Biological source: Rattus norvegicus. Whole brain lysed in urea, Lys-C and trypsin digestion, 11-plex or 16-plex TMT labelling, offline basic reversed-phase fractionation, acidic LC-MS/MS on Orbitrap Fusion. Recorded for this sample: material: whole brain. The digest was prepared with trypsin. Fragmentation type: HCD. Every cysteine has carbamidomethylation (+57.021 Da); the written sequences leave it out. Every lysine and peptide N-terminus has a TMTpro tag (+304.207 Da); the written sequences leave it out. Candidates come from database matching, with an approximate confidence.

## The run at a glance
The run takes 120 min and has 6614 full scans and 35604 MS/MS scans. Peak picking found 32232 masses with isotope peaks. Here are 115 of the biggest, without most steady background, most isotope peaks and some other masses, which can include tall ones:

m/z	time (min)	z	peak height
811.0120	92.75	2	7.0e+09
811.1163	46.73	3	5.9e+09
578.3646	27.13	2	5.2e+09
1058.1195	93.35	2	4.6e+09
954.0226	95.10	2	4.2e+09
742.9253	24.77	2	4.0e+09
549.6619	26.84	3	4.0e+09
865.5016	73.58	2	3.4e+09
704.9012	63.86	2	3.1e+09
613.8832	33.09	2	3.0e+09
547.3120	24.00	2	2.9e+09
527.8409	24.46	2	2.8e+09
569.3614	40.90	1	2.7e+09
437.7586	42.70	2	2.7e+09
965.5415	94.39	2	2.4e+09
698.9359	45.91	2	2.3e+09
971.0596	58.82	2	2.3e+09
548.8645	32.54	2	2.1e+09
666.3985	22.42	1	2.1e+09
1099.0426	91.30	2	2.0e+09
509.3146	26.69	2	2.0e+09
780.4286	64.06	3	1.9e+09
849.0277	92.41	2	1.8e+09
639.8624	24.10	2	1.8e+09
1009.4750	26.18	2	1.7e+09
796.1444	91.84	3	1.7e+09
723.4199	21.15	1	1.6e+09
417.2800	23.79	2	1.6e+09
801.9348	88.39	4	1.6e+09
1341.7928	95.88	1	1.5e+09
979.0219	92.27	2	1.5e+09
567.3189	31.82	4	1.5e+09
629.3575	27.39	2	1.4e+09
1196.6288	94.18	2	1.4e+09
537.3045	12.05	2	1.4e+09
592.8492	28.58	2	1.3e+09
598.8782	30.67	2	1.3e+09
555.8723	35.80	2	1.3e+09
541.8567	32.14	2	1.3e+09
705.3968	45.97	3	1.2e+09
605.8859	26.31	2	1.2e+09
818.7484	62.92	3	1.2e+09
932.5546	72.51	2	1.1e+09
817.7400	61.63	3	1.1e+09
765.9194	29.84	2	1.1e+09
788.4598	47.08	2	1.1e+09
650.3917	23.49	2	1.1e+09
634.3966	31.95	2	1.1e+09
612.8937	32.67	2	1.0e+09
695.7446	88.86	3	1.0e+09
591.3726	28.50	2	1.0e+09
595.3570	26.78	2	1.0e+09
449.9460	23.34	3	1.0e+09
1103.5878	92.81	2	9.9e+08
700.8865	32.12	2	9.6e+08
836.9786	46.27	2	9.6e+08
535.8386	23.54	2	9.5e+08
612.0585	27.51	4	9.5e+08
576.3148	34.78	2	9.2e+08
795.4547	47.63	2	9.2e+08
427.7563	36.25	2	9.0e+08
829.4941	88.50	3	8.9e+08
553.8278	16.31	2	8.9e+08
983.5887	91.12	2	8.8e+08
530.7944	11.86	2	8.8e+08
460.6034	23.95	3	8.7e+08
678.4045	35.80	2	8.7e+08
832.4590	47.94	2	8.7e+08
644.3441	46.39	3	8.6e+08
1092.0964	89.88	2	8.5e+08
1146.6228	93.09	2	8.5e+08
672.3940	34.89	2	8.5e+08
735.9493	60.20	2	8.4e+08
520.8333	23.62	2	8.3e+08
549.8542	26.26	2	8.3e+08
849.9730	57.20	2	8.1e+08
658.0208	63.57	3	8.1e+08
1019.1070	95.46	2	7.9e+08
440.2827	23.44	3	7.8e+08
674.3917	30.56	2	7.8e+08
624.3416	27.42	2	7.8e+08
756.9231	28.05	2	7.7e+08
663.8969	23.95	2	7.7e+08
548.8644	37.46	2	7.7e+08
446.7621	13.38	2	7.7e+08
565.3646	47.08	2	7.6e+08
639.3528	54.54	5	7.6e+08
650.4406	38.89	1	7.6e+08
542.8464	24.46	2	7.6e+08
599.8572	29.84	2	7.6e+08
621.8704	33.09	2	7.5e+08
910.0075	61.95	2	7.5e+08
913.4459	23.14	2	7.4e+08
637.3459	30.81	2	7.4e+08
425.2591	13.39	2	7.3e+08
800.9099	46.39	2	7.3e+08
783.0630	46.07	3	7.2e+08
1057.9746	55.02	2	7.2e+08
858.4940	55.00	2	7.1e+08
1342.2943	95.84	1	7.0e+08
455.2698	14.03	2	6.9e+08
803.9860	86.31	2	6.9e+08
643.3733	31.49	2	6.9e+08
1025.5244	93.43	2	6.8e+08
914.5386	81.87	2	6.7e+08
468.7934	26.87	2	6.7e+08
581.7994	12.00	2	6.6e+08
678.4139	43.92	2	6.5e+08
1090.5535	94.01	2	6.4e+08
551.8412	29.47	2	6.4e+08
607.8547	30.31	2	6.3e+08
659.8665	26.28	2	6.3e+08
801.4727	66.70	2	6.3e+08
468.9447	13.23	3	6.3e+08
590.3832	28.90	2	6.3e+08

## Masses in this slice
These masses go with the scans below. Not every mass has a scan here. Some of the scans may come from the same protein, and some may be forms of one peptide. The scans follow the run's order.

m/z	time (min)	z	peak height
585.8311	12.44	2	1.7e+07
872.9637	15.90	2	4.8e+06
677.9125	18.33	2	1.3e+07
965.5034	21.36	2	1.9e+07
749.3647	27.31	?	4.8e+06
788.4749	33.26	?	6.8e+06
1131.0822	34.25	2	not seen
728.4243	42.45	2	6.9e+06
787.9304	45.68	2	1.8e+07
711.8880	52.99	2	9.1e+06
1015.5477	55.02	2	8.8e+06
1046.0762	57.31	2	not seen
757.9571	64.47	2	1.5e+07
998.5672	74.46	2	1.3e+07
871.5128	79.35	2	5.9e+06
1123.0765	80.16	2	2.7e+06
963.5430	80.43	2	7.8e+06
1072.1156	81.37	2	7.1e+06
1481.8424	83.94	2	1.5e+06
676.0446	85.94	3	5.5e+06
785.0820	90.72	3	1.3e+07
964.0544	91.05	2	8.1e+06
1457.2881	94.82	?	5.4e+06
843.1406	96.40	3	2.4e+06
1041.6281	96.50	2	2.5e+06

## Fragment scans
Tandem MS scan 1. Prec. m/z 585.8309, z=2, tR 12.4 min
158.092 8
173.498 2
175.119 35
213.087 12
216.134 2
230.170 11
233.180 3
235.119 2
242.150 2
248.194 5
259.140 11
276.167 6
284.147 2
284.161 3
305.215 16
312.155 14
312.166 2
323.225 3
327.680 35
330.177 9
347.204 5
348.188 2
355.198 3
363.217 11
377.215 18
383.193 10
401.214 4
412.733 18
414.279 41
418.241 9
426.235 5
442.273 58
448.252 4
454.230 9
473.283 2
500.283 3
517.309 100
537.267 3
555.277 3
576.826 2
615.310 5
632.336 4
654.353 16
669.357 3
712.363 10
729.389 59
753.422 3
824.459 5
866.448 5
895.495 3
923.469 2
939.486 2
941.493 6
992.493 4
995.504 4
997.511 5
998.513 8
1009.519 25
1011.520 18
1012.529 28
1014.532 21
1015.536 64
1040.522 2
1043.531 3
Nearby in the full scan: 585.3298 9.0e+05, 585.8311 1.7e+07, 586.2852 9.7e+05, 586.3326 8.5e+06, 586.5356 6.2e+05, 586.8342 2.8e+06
Interpreted peaks: 158.09 is y1-NH3, 175.12 is y1, 213.09 is internal PD, 242.15 is internal VAA, 259.14 is y2-NH3, 276.17 is y2, 305.22 is tag ion, 312.16 is internal PDV, 330.18 is y3-NH3, 347.20 is y3, 377.22 is b4^2, 383.19 is internal PDVA, 401.21 is y4-NH3, 412.73 is b5^2, 414.28 is a1, 418.24 is y4, 442.27 is b1, 448.25 is b6^2, 454.23 is internal PDVAA, 500.28 is y5-NH3, 517.31 is y5, 555.28 is internal PDVAAT, 576.83 is precursor-H2O^2, 615.31 is y6-NH3, 632.34 is y6, 654.35 is b3, 712.36 is y7-NH3, 729.39 is y7, 753.42 is b4, 824.46 is b5, 895.50 is b6
Top hit: HPDVAATR - confident

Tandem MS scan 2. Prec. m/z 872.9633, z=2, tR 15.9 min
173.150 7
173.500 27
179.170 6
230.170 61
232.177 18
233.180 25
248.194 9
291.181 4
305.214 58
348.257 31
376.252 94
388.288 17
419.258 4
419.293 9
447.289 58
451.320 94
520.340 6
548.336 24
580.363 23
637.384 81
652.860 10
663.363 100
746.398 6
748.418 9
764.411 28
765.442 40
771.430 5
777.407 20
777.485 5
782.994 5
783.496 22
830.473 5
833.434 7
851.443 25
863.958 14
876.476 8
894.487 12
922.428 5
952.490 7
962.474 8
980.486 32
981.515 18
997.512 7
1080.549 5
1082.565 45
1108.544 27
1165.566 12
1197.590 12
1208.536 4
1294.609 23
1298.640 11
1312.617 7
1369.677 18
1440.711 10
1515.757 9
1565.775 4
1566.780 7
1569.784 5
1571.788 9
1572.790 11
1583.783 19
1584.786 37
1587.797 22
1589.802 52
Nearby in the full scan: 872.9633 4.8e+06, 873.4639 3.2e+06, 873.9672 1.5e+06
Interpreted peaks: 305.21 is tag ion, 348.26 is a1, 376.25 is b1, 419.29 is a2, 447.29 is b2, 451.32 is y1, 520.34 is a3, 548.34 is b3, 580.36 is y2, 637.38 is y3, 663.36 is b4, 746.40 is b5-H2O, 748.42 is y4-NH3, 764.41 is b5, 765.44 is y4, 833.43 is b6-H2O, 851.44 is b6, 863.96 is precursor-H2O^2, 876.48 is y5-H2O, 894.49 is y5, 952.49 is a7, 962.47 is b7-H2O, 980.49 is b7, 981.52 is y6, 1080.55 is a8, 1082.57 is y7, 1108.54 is b8, 1165.57 is b9, 1197.59 is y8, 1294.61 is b10, 1298.64 is y9, 1369.68 is y10
Top hit: AATDTSEQGEK - confident

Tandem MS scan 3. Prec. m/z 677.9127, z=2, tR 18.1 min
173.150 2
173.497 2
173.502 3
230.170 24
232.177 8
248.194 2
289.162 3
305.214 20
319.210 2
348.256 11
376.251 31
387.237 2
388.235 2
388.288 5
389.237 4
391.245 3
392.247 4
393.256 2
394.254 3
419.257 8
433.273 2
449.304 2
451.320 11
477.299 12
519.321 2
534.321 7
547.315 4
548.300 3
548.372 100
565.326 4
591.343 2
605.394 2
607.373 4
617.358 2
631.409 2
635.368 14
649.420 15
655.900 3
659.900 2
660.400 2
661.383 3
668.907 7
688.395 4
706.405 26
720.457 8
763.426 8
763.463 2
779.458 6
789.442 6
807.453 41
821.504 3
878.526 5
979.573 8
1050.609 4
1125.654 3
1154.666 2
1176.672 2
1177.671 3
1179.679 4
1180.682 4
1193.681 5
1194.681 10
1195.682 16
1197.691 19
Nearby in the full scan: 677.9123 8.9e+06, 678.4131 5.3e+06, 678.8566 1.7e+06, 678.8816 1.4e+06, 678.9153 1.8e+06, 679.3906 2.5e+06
Interpreted peaks: 305.21 is tag ion, 348.26 is a1, 376.25 is b1, 449.30 is a2, 451.32 is y1, 477.30 is b2, 534.32 is b3, 548.37 is y2, 607.37 is a4, 617.36 is b4-H2O, 631.41 is y3-H2O, 635.37 is b4, 649.42 is y3, 668.91 is precursor-H2O^2, 688.40 is b5-H2O, 706.41 is b5, 720.46 is y4, 779.46 is a6, 789.44 is b6-H2O, 807.45 is b6, 821.50 is y5, 878.53 is y6, 979.57 is y7
Top hit: ATGTATPK - confident

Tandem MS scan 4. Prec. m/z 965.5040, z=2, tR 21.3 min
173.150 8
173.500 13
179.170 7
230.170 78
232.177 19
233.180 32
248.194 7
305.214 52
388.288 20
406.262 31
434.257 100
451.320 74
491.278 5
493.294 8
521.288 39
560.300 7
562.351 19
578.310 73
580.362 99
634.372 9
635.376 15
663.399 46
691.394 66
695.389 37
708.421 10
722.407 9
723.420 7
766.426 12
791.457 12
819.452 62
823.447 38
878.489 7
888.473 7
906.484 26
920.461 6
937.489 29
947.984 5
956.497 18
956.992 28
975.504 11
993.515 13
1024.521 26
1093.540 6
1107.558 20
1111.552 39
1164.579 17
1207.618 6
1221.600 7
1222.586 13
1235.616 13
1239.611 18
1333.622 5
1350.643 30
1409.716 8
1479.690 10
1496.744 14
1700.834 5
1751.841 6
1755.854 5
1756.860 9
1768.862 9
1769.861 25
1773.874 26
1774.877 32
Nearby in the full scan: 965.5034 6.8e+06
Interpreted peaks: 305.21 is tag ion, 406.26 is a1, 434.26 is b1, 451.32 is y1, 493.29 is a2, 521.29 is b2, 560.30 is b3-H2O, 562.35 is y2-H2O, 578.31 is b3, 580.36 is y2, 663.40 is a4, 691.39 is b4, 695.39 is y3, 766.43 is y4, 791.46 is a5, 819.45 is b5, 823.45 is y5, 878.49 is a6, 888.47 is b6-H2O, 906.48 is b6, 920.46 is y6-NH3, 937.49 is y6, 956.50 is precursor-H2O^2, 956.99 is precursor-NH3^2, 975.50 is b7-H2O, 993.52 is b7, 1024.52 is y7, 1093.54 is y8-H2O, 1107.56 is b8, 1111.55 is y8, 1164.58 is b9, 1207.62 is a10, 1221.60 is y9-H2O, 1222.59 is y9-NH3, 1235.62 is b10, 1239.61 is y9, 1333.62 is b11-NH3, 1350.64 is b11, 1409.72 is y11, 1479.69 is b12, 1496.74 is y12
Top hit: ESGIQSSNGADEK - confident

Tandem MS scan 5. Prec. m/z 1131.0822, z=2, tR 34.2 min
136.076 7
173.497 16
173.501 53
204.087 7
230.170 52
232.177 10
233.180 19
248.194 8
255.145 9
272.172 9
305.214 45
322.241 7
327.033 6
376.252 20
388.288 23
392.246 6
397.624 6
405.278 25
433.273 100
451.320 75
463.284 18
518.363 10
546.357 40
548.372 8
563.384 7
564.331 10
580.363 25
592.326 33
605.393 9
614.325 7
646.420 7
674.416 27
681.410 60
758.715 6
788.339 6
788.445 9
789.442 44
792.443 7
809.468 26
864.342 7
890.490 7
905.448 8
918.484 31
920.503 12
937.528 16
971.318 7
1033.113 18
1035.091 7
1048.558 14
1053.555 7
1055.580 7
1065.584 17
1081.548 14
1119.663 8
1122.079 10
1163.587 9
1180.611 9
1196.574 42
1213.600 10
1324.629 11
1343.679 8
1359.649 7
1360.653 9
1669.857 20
Interpreted peaks: 136.08 is Imm-Y, 305.21 is tag ion, 405.28 is a1, 433.27 is b1, 451.32 is y1, 518.36 is a2, 546.36 is b2, 580.36 is y2, 646.42 is a3, 674.42 is b3, 681.41 is y3, 789.44 is b4, 792.44 is y4-NH3, 809.47 is y4, 890.49 is a5, 918.48 is b5, 920.50 is y5-NH3, 937.53 is y5, 1048.56 is y6-NH3, 1053.56 is a6, 1065.58 is y6, 1081.55 is b6, 1122.08 is precursor-H2O^2, 1163.59 is y7-NH3, 1180.61 is y7, 1196.57 is b7, 1324.63 is b8, 1343.68 is y8
Top hit: QLQDEYDQQQTEK - confident

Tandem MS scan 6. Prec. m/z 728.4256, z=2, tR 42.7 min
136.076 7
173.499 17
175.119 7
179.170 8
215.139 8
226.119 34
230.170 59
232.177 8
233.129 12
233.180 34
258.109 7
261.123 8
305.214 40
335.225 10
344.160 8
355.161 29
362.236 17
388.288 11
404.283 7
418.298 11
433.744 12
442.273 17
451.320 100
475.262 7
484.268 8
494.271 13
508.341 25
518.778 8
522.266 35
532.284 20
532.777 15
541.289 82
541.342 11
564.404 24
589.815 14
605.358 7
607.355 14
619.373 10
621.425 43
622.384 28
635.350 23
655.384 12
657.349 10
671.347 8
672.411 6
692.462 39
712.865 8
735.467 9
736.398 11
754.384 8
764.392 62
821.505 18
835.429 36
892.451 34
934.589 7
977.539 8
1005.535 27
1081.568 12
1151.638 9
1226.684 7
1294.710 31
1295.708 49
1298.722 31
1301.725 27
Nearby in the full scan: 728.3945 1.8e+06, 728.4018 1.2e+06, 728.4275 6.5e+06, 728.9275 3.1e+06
Interpreted peaks: 258.11 is internal EAG, 305.21 is tag ion, 362.24 is b1, 451.32 is y1, 494.27 is a2, 522.27 is b2, 564.40 is y2, 607.36 is a3, 621.43 is y3, 635.35 is b3, 692.46 is y4, 736.40 is a4, 764.39 is b4, 821.51 is y5, 835.43 is b5, 892.45 is b6, 934.59 is y6, 977.54 is a7, 1005.54 is b7
Top hit: GCLEAGIK - confident

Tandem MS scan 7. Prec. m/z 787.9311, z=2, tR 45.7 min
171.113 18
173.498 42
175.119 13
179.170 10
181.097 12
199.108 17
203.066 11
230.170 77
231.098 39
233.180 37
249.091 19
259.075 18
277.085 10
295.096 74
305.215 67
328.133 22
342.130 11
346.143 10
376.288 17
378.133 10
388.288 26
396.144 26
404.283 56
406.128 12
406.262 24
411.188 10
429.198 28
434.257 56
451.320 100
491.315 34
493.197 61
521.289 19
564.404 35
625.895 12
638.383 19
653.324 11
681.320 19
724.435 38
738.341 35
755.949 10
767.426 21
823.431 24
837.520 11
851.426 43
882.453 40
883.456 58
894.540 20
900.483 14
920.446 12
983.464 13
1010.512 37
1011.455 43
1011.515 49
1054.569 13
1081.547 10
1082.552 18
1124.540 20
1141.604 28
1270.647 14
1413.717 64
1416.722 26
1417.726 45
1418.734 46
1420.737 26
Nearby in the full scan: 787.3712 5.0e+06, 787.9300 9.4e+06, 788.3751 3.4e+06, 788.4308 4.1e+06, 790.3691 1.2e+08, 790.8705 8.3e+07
Interpreted peaks: 305.22 is tag ion, 406.26 is a1, 434.26 is b1, 451.32 is y1, 521.29 is b2, 564.40 is y2, 653.32 is a3, 681.32 is b3, 724.44 is y3, 738.34 is b4, 823.43 is a5, 837.52 is y4, 851.43 is b5, 894.54 is y5, 983.46 is a6, 1011.46 is b6, 1054.57 is y6, 1124.54 is b7, 1141.60 is y7
Top hit: ESCGLCLK - confident

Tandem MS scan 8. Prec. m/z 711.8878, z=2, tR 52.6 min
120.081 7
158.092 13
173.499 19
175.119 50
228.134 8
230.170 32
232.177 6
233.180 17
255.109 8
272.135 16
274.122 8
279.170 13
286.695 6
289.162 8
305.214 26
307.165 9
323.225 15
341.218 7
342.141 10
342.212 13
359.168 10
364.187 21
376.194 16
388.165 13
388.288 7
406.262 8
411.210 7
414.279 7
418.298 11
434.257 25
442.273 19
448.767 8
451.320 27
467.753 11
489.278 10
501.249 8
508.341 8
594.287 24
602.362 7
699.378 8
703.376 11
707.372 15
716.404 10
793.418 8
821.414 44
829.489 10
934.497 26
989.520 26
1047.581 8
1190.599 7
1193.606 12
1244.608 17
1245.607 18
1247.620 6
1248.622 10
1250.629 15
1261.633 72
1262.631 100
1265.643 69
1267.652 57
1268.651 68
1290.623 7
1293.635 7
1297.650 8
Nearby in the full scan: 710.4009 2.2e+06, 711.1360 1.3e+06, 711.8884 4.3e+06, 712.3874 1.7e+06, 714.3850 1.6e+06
Interpreted peaks: 158.09 is y1-NH3, 175.12 is y1, 272.14 is y2-NH3, 289.16 is y2, 305.21 is tag ion, 341.22 is internal LNL, 359.17 is y3-NH3, 376.19 is y3, 388.17 is internal CLN, 406.26 is a1, 434.26 is b1, 489.28 is y4, 501.25 is internal CLNL, 594.29 is b2, 602.36 is y5, 699.38 is y6-NH3, 703.38 is precursor-NH3^2, 707.37 is b3, 716.40 is y6, 793.42 is a4, 821.41 is b4, 829.49 is y7, 934.50 is b5, 989.52 is y8, 1047.58 is b6
Top hit: ECLNLLSNR - confident

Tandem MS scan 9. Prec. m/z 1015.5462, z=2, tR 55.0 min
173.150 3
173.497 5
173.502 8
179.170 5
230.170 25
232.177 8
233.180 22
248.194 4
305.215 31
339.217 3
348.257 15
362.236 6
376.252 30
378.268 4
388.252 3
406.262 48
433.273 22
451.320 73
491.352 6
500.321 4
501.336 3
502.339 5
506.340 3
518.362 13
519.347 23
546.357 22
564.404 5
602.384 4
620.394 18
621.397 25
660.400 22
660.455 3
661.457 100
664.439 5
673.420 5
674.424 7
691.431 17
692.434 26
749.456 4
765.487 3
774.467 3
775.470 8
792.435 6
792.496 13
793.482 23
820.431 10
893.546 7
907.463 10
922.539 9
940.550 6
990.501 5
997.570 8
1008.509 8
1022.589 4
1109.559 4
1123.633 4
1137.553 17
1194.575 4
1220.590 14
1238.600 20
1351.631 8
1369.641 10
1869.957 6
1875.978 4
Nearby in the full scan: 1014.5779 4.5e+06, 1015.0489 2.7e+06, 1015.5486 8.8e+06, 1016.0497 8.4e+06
Interpreted peaks: 305.22 is tag ion, 348.26 is a1, 376.25 is b1, 433.27 is b2, 451.32 is y1, 518.36 is a3, 546.36 is b3, 564.40 is y2, 660.40 is b4, 661.46 is y3, 775.47 is y4-NH3, 792.44 is a5, 792.50 is y4, 820.43 is b5, 893.55 is y5, 907.46 is b6, 990.50 is b7-H2O, 1008.51 is b7, 1022.59 is y6, 1109.56 is a8, 1123.63 is y7, 1137.55 is b8, 1220.59 is b9-H2O, 1238.60 is b9, 1351.63 is b10-H2O, 1369.64 is b10
Top hit: AGLNCSTETMPIK - confident

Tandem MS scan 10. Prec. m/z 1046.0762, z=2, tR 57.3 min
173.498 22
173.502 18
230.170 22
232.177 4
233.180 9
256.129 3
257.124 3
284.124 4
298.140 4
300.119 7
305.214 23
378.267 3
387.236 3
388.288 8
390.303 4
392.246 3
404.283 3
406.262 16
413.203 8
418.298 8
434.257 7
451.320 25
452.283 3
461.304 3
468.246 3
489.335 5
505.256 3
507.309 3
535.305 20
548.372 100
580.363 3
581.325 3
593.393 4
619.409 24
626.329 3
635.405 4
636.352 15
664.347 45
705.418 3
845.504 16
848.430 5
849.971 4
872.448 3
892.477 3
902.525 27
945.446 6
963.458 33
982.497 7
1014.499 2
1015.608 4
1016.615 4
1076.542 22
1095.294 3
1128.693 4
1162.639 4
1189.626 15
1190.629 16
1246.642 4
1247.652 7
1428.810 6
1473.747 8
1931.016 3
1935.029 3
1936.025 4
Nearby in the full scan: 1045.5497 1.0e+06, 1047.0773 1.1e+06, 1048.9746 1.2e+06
Interpreted peaks: 284.12 is internal GPE, 298.14 is internal PEA, 300.12 is internal PSD, 305.21 is tag ion, 378.27 is a1, 406.26 is b1, 413.20 is internal PSDL, 451.32 is y1, 507.31 is a2, 535.31 is b2, 548.37 is y2, 619.41 is y3, 636.35 is a3, 664.35 is b3, 845.50 is y5, 848.43 is b5, 902.53 is y6, 945.45 is b6-H2O, 963.46 is b6, 1015.61 is y7, 1016.62 is y7 isotope, 1076.54 is b7, 1128.69 is y8, 1189.63 is b8, 1190.63 is b8 isotope, 1246.64 is b9
Top hit: TEEPSDLIGPEAPK - confident

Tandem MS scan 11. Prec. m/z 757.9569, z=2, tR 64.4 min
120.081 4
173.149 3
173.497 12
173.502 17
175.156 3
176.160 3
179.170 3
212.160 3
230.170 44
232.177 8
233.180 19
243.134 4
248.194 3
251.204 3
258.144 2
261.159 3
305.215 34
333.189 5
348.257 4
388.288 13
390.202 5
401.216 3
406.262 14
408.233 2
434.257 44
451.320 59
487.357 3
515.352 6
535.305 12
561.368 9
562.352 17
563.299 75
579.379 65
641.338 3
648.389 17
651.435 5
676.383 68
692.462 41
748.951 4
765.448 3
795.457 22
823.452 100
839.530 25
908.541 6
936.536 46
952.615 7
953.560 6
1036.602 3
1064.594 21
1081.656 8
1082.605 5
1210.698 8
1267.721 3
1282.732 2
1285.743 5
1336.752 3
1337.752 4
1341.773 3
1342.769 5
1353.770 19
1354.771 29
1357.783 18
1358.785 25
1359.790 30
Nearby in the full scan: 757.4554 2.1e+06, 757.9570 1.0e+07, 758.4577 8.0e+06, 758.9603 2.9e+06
Interpreted peaks: 120.08 is Imm-F, 243.13 is internal EL, 261.16 is internal LF, 305.22 is tag ion, 390.20 is internal ELF, 406.26 is a1, 434.26 is b1, 451.32 is y1, 535.31 is a2, 561.37 is y2-H2O, 562.35 is y2-NH3, 563.30 is b2, 579.38 is y2, 648.39 is a3, 676.38 is b3, 692.46 is y3, 748.95 is precursor-H2O^2, 795.46 is a4, 823.45 is b4, 839.53 is y4, 908.54 is a5, 936.54 is b5, 952.62 is y5, 1036.60 is a6, 1064.59 is b6, 1081.66 is y6
Top hit: EELFIQK - confident

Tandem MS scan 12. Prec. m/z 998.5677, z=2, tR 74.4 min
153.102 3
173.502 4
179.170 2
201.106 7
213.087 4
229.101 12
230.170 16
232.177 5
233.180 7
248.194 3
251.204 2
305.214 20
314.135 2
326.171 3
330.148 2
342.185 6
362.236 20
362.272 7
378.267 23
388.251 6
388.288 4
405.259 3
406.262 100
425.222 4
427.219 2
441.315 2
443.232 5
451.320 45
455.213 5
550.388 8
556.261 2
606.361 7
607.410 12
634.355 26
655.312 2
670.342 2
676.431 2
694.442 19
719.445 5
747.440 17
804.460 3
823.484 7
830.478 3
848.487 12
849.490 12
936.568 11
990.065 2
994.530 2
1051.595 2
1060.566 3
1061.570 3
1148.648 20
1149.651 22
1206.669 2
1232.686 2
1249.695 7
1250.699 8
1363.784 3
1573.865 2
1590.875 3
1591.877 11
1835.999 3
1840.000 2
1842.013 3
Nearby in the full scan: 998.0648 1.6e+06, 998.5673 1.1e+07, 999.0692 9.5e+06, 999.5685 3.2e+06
Interpreted peaks: 201.11 is internal PM-CO, 213.09 is internal PD, 229.10 is internal PM, 305.21 is tag ion, 314.14 is internal TPD, 326.17 is internal PDL, 342.19 is internal PMI, 378.27 is a1, 406.26 is b1, 427.22 is internal ITPD, 443.23 is internal PMIT, 451.32 is y1, 455.21 is internal PDLE, 550.39 is y2, 606.36 is a3, 607.41 is y3, 634.36 is b3, 655.31 is internal PMITPD, 676.43 is y4-H2O, 694.44 is y4, 719.45 is a4, 747.44 is b4, 823.48 is y5, 830.48 is b5-H2O, 848.49 is b5, 849.49 is b5 isotope, 936.57 is y6, 1051.60 is y7, 1060.57 is b7, 1061.57 is b7 isotope, 1148.65 is y8, 1149.65 is y8 isotope, 1249.70 is y9, 1250.70 is y9 isotope, 1590.88 is y12
Top hit: TPMITPDLESGVK - confident

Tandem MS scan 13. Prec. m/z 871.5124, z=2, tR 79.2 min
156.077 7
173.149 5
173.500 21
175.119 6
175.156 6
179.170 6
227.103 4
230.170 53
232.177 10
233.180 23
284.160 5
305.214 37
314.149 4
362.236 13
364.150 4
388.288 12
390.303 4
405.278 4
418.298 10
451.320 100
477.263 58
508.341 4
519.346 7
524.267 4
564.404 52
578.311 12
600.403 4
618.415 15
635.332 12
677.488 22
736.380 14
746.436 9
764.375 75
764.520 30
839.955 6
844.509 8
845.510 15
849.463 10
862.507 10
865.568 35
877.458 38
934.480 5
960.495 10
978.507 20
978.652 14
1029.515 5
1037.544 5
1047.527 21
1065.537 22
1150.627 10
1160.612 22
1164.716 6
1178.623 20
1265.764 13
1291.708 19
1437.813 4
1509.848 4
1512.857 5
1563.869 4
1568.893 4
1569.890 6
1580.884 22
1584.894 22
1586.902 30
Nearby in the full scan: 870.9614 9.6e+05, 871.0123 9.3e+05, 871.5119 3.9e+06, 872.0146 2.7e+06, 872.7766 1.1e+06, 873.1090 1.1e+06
Interpreted peaks: 305.21 is tag ion, 362.24 is b1, 451.32 is y1, 477.26 is b2, 564.40 is y2, 578.31 is b3, 635.33 is b4, 677.49 is y3, 736.38 is a5, 764.38 is b5, 764.52 is y4, 849.46 is a6, 862.51 is precursor-H2O^2, 865.57 is y5, 877.46 is b6, 960.50 is b7-H2O, 978.51 is b7, 978.65 is y6, 1037.54 is a8, 1047.53 is b8-H2O, 1065.54 is b8, 1150.63 is a9, 1160.61 is b9-H2O, 1164.72 is y8, 1178.62 is b9, 1265.76 is y9, 1291.71 is b10
Top hit: GDTGEITSLLK - confident

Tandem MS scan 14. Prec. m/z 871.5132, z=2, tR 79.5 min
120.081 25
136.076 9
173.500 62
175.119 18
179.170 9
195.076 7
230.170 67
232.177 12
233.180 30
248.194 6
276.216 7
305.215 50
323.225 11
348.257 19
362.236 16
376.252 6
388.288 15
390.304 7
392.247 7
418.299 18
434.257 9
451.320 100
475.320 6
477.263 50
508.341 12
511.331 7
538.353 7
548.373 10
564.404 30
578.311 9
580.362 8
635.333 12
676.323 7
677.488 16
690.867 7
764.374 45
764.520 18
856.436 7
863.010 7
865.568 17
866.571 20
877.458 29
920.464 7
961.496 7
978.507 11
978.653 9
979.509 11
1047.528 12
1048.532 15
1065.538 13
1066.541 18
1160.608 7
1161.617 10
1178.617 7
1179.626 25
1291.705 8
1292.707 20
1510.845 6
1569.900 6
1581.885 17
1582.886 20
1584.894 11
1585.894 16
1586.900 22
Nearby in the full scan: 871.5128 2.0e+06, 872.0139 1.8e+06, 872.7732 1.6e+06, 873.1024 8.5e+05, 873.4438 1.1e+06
Same precursor as scan 13 and at about the same time. The peaks in common include that scan's b9, b10, y1, y2, y3, y4, y5 and y6.
Interpreted peaks: 305.22 is tag ion, 362.24 is b1, 451.32 is y1, 477.26 is b2, 564.40 is y2, 578.31 is b3, 635.33 is b4, 677.49 is y3, 764.37 is b5, 764.52 is y4, 865.57 is y5, 877.46 is b6, 978.51 is b7, 978.65 is y6, 979.51 is b7 isotope, 1047.53 is b8-H2O, 1048.53 is b8-H2O isotope, 1065.54 is b8, 1160.61 is b9-H2O, 1178.62 is b9, 1291.71 is b10
Top hit: GDTGEITSLLK - confident

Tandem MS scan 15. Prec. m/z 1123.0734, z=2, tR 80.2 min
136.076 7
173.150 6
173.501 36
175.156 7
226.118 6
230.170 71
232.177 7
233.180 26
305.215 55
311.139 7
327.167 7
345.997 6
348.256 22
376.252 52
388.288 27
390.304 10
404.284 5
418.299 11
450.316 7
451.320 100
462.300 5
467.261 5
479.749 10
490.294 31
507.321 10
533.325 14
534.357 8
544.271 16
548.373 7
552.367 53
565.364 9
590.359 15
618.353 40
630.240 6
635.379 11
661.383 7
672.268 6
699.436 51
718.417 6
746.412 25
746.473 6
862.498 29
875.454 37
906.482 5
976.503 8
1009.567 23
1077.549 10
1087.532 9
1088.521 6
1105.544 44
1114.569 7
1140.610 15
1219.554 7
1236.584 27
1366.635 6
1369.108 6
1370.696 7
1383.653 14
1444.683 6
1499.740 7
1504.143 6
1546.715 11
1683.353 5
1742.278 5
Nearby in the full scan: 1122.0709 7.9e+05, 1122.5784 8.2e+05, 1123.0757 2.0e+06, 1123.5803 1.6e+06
Interpreted peaks: 136.08 is Imm-Y, 305.22 is tag ion, 311.14 is internal FY, 348.26 is a1, 376.25 is b1, 451.32 is y1, 462.30 is a2, 490.29 is b2, 534.36 is y2-H2O, 552.37 is y2, 590.36 is a3, 618.35 is b3, 699.44 is y3, 718.42 is a4, 746.41 is b4, 862.50 is y4, 875.45 is b5, 976.50 is b6, 1009.57 is y5, 1077.55 is a7, 1087.53 is b7-H2O, 1088.52 is b7-NH3, 1105.54 is b7, 1114.57 is precursor-NH3^2, 1140.61 is y6, 1219.55 is b8-NH3, 1236.58 is b8, 1366.64 is b9-NH3, 1370.70 is y8, 1383.65 is b9, 1499.74 is y9, 1546.72 is b10
Top hit: ANQQETEMFYFTK - confident

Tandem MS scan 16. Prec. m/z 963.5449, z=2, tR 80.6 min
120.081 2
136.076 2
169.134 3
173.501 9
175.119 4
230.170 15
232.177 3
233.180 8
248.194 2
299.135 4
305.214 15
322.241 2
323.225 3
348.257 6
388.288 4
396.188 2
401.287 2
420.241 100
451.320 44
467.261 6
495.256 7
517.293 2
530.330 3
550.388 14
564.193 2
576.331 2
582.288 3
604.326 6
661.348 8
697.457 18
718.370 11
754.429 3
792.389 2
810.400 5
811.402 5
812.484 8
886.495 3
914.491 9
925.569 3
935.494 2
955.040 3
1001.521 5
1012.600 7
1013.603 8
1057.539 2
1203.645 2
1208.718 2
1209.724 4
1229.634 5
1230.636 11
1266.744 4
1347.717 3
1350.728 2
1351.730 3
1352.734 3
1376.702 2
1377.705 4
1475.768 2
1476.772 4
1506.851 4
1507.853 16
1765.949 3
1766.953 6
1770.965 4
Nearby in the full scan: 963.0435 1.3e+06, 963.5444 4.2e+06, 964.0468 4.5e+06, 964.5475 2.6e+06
Interpreted peaks: 120.08 is Imm-F, 299.14 is internal PSGG, 305.21 is tag ion, 396.19 is internal PSGGP, 420.24 is b1, 451.32 is y1, 495.26 is internal PSGGPV, 517.29 is b2, 550.39 is y2, 576.33 is a3, 604.33 is b3, 661.35 is b4, 697.46 is y3, 718.37 is b5, 812.48 is y4, 886.50 is a7, 914.49 is b7, 925.57 is y5, 955.04 is precursor-NH3^2, 1001.52 is b8, 1012.60 is y6, 1013.60 is y6 isotope, 1208.72 is y8, 1229.63 is b10, 1376.70 is b11, 1475.77 is b12, 1476.77 is b12 isotope, 1506.85 is y12
Top hit: DPSGGPVSLDFVK - confident

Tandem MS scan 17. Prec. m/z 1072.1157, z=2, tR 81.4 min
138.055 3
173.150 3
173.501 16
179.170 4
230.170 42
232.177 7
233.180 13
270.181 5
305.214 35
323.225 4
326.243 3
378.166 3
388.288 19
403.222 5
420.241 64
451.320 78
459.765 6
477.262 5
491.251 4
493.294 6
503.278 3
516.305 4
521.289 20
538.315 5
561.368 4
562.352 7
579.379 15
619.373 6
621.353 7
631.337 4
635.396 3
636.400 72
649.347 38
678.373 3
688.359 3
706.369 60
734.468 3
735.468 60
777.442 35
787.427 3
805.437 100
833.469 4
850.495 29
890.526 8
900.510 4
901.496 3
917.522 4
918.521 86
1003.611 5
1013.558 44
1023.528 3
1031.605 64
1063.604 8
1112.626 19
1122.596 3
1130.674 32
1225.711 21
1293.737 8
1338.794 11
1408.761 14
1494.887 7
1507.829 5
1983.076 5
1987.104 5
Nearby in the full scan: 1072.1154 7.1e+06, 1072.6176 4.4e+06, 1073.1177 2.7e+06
Interpreted peaks: 270.18 is internal GVI, 305.21 is tag ion, 326.24 is internal VIL, 378.17 is internal VYD, 420.24 is b1, 451.32 is y1, 491.25 is internal LVYD, 493.29 is a2, 503.28 is b2-H2O, 521.29 is b2, 561.37 is y2-H2O, 562.35 is y2-NH3, 579.38 is y2, 619.37 is y3-NH3, 621.35 is a3, 631.34 is b3-H2O, 636.40 is y3, 649.35 is b3, 678.37 is a4, 688.36 is b4-H2O, 706.37 is b4, 735.47 is y4, 777.44 is a5, 787.43 is b5-H2O, 805.44 is b5, 833.47 is y5-NH3, 850.50 is y5, 890.53 is a6, 900.51 is b6-H2O, 901.50 is b6-NH3, 918.52 is b6, 1003.61 is a7, 1013.56 is y6, 1031.61 is b7, 1063.60 is precursor-NH3^2, 1112.63 is y7, 1130.67 is b8, 1225.71 is y8, 1293.74 is b9, 1338.79 is y9, 1408.76 is b10, 1494.89 is y11, 1507.83 is b11
Top hit: DTQGVILVYDVGQK - confident

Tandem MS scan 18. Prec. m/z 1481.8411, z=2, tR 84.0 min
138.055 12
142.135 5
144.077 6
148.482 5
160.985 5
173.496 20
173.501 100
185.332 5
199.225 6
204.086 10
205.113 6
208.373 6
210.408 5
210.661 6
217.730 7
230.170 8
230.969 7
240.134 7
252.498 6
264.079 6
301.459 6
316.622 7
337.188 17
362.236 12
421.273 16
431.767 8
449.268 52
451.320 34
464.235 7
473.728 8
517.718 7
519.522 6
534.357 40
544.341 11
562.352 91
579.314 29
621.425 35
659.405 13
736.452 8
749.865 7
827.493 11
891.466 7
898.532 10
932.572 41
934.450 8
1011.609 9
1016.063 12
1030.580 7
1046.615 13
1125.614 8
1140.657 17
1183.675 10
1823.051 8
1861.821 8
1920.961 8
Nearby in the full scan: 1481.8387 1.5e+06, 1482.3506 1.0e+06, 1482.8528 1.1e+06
Interpreted peaks: 240.13 is internal PAA, 337.19 is internal PPAA, 362.24 is b1, 421.27 is a2, 449.27 is b2, 451.32 is y1, 534.36 is a3, 544.34 is b3-H2O, 562.35 is b3, 579.31 is internal PPAALE, 621.43 is y3, 659.41 is b4, 736.45 is y4, 827.49 is b6, 898.53 is b7, 932.57 is y6, 1011.61 is b8, 1016.06 is b17^2, 1046.62 is y7, 1140.66 is b9, 1183.68 is y8
Top hit: GSLPPAALEPQTTVIHNPVDGIK - confident

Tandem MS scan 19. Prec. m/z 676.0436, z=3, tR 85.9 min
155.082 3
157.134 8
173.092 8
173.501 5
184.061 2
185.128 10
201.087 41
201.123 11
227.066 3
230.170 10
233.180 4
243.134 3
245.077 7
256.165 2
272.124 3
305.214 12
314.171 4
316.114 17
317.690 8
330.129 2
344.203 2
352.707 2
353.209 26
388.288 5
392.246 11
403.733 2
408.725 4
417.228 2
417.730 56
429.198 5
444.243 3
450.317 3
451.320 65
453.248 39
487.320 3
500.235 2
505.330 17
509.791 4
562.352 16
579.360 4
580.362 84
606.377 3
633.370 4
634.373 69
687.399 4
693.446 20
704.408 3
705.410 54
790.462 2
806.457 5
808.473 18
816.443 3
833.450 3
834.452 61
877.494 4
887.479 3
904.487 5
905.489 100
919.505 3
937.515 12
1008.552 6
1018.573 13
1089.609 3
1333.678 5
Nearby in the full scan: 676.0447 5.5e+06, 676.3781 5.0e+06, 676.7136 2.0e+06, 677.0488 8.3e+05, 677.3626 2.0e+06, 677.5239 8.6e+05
Interpreted peaks: 157.13 is internal AL-CO, 173.09 is internal EA-CO, 185.13 is internal AL, 201.09 is internal EA, 227.07 is internal ED-H2O, 243.13 is internal LE, 245.08 is internal ED, 256.17 is internal ALA, 272.12 is internal AEA, 305.21 is tag ion, 314.17 is internal LEA, 316.11 is internal AED, 330.13 is internal EAE, 392.25 is b1, 429.20 is internal LAED, 451.32 is y1, 487.32 is b2-H2O, 505.33 is b2, 562.35 is y2-H2O, 580.36 is y2, 606.38 is a3, 634.37 is b3, 687.40 is b4-H2O, 693.45 is y3, 705.41 is b4, 790.46 is y4-H2O, 806.46 is a5, 808.47 is y4, 816.44 is b5-H2O, 834.45 is b5, 877.49 is a6, 887.48 is b6-H2O, 905.49 is b6, 919.51 is y5-H2O, 937.52 is y5, 1008.55 is y6, 1018.57 is b7, 1089.61 is b8, 1333.68 is b10
Top hit: SLEAEALAEDIEK - confident

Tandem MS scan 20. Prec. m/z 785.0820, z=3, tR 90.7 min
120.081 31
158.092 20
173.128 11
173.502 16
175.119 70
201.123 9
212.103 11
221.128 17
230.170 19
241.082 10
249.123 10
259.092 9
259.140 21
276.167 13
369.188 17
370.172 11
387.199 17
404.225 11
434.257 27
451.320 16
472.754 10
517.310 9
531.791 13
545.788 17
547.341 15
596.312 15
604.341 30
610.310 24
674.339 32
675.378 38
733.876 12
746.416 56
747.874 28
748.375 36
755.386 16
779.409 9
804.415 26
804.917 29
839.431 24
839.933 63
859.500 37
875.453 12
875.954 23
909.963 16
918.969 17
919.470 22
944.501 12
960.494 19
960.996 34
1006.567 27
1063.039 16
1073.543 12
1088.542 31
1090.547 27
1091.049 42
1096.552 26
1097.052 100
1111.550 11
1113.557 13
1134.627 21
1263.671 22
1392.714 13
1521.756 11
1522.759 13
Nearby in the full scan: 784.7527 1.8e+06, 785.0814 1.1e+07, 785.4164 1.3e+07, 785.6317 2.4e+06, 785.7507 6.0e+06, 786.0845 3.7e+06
Interpreted peaks: 120.08 is Imm-F, 158.09 is y1-NH3, 173.13 is internal SL-CO, 175.12 is y1, 201.12 is internal SL, 241.08 is internal EE-H2O, 259.09 is internal EE, 259.14 is y2-NH3, 276.17 is y2, 387.20 is y3-NH3, 404.23 is y3, 434.26 is b1, 472.75 is b5-NH3^2, 517.31 is y4, 545.79 is b6^2, 547.34 is b2, 604.34 is y5, 610.31 is b7^2, 674.34 is b8^2, 675.38 is y6, 746.42 is y7, 747.87 is b9^2, 748.38 is b9^2 isotope, 779.41 is precursor-NH3^3, 804.42 is b10^2, 804.92 is b10^2 isotope, 839.43 is y14^2, 839.93 is b11^2, 859.50 is y8, 875.45 is b12^2, 875.95 is b12^2 isotope, 909.96 is b13-H2O^2, 918.97 is b13^2, 919.47 is b13^2 isotope, 944.50 is b5-NH3, 960.49 is y16^2, 961.00 is y16^2 isotope, 1006.57 is y9, 1073.54 is b6-NH3, 1134.63 is y10, 1263.67 is y11, 1392.71 is y12, 1521.76 is y13, 1522.76 is y13 isotope
Top hit: ELEREEEQFLAASLQTR - confident

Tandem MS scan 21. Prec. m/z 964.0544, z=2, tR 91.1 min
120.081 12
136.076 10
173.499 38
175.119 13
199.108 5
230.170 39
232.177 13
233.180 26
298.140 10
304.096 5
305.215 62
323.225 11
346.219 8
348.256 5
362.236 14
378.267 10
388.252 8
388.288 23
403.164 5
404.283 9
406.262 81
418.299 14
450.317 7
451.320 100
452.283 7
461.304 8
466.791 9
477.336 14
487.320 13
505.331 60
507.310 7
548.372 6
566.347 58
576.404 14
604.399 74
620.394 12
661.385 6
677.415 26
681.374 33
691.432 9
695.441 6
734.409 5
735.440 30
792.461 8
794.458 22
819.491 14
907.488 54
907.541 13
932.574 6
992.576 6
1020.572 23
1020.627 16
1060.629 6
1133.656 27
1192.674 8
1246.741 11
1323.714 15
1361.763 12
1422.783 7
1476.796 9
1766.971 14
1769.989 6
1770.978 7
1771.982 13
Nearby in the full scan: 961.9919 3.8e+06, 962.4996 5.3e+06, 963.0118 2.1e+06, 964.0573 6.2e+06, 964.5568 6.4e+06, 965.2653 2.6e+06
Interpreted peaks: 304.10 is internal MGD, 305.22 is tag ion, 378.27 is a1, 403.16 is internal VMGD, 406.26 is b1, 451.32 is y1, 477.34 is a2, 487.32 is b2-H2O, 505.33 is b2, 566.35 is y2, 576.40 is a3, 604.40 is b3, 681.37 is y3, 735.44 is b4, 792.46 is b5, 794.46 is y4, 907.49 is b6, 907.54 is y5, 992.58 is a7, 1020.57 is b7, 1020.63 is y6, 1133.66 is b8, 1192.67 is y8, 1246.74 is b9, 1323.71 is y9, 1361.76 is b10, 1422.78 is y10, 1476.80 is b11
Top hit: TVVMGDLLIDDK - confident

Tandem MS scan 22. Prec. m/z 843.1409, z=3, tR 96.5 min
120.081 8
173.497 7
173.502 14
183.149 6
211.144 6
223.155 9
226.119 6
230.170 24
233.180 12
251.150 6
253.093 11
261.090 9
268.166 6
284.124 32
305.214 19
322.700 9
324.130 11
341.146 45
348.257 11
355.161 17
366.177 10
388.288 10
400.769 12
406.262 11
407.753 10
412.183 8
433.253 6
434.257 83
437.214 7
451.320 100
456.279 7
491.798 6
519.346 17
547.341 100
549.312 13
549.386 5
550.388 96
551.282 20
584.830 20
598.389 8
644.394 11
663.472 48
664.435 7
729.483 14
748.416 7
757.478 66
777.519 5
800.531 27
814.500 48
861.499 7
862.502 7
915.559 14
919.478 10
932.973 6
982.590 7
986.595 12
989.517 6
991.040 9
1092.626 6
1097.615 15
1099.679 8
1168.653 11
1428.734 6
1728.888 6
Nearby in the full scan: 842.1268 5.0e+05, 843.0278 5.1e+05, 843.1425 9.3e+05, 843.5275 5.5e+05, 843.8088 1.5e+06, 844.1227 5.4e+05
Interpreted peaks: 183.15 is internal LP-CO, 211.14 is internal LP, 223.16 is internal HL-CO, 226.12 is internal GPA, 251.15 is internal HL, 253.09 is internal DH, 261.09 is internal ME, 268.17 is internal PLG, 284.12 is internal PAD, 305.21 is tag ion, 324.13 is internal ADH, 341.15 is internal GPAD, 355.16 is internal PADA, 366.18 is internal DHL, 400.77 is y4^2, 406.26 is a1, 434.26 is b1, 437.21 is internal LADH, 451.32 is y1, 519.35 is a2, 547.34 is b2, 550.39 is y2, 551.28 is internal PLGPAD, 644.39 is b3, 663.47 is y3, 729.48 is a4, 757.48 is b4, 800.53 is y4, 814.50 is b5, 915.56 is y5, 932.97 is b15^2, 982.59 is b7, 986.60 is y6, 989.52 is b16^2, 991.04 is y16^2, 1097.62 is b8, 1099.68 is y7, 1168.65 is b9, 1428.73 is b11
Top hit: ELPLGPADAMELADHLVK - confident

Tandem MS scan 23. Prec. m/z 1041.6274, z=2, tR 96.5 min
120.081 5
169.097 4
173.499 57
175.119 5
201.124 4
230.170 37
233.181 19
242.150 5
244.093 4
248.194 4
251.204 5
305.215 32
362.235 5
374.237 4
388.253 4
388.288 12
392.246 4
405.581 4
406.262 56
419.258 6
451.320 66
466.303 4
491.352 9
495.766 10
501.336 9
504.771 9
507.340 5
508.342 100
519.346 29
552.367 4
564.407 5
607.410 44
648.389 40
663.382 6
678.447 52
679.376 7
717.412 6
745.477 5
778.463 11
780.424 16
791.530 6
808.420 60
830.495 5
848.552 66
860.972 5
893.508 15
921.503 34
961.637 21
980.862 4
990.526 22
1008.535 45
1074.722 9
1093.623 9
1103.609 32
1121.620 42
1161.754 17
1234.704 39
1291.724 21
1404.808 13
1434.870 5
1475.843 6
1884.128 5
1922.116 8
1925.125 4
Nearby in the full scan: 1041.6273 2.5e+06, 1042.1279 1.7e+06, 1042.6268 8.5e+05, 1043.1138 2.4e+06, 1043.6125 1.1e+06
Interpreted peaks: 201.12 is internal IS, 242.15 is internal GLA, 305.22 is tag ion, 406.26 is b1, 451.32 is y1, 491.35 is a2, 501.34 is b2-H2O, 508.34 is y2, 519.35 is b2, 607.41 is y3, 648.39 is b3, 678.45 is y4, 780.42 is a4, 791.53 is y5, 808.42 is b4, 830.50 is y13-NH3^2, 848.55 is y6, 893.51 is a5, 921.50 is b5, 961.64 is y7, 990.53 is b6-H2O, 1008.54 is b6, 1074.72 is y8, 1093.62 is a7, 1103.61 is b7-H2O, 1121.62 is b7, 1161.75 is y9, 1234.70 is b8, 1291.72 is b9, 1404.81 is b10, 1434.87 is y11, 1475.84 is b11
Top hit: TIECISLIGLAVGK - confident

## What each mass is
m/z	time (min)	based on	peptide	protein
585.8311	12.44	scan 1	HPDVAATR	Ctnna2
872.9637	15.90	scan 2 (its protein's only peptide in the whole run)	AATDTSEQGEK	Ehbp1 (rests on one peptide)
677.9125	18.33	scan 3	ATGTATPK	H1-4
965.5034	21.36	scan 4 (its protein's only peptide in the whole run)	ESGIQSSNGADEK	Slc39a12 (rests on one peptide)
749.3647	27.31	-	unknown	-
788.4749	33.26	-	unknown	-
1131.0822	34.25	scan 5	QLQDEYDQQQTEK	Rbsn
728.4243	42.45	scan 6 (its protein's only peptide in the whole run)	GCLEAGIK	Nlrx1 (rests on one peptide)
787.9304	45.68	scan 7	ESCGLCLK	Plxna4
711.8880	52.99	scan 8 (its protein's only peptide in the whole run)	ECLNLLSNR	Mtx3 (rests on one peptide)
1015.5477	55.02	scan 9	AGLNCSTETMPIK	Eif2s1
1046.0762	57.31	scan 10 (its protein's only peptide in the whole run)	TEEPSDLIGPEAPK	Nkap (rests on one peptide)
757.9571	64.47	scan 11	EELFIQK	Ppp2r5d
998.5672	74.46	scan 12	TPMITPDLESGVK	Plxna4
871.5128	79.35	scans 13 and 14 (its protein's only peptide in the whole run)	GDTGEITSLLK	Nab2 (rests on one peptide)
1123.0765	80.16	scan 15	ANQQETEMFYFTK	Srgap3
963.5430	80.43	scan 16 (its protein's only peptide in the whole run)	DPSGGPVSLDFVK	Sardh (rests on one peptide)
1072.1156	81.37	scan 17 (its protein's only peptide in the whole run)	DTQGVILVYDVGQK	Dnajc27 (rests on one peptide)
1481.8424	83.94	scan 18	GSLPPAALEPQTTVIHNPVDGIK	Camk2b
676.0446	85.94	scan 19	SLEAEALAEDIEK	Srgap3
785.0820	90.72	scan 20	ELEREEEQFLAASLQTR	Rbsn
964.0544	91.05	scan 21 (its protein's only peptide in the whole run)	TVVMGDLLIDDK	Nt5c (rests on one peptide)
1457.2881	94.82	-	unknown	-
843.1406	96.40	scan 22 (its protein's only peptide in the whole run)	ELPLGPADAMELADHLVK	Ints1 (rests on one peptide)
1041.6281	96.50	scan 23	TIECISLIGLAVGK	Ipo5

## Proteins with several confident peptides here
- Scans 5 and 20: 2 peptides of Rabenosyn, RAB effector (Rbsn, D3ZL11). These scans cover residues 490-502 and 528-544 of its 783 residues.
- Scans 7 and 12: 2 peptides of Plexin-A4 (Plxna4, D3ZES7). These scans cover residues 808-815 and 1637-1649 of its 1893 residues.
- Scans 15 and 19: 2 peptides of SLIT-ROBO Rho GTPase activating protein 3 (Srgap3, A0A8I6GHT9). These scans cover residues 430-442 and 959-971 of its 1104 residues.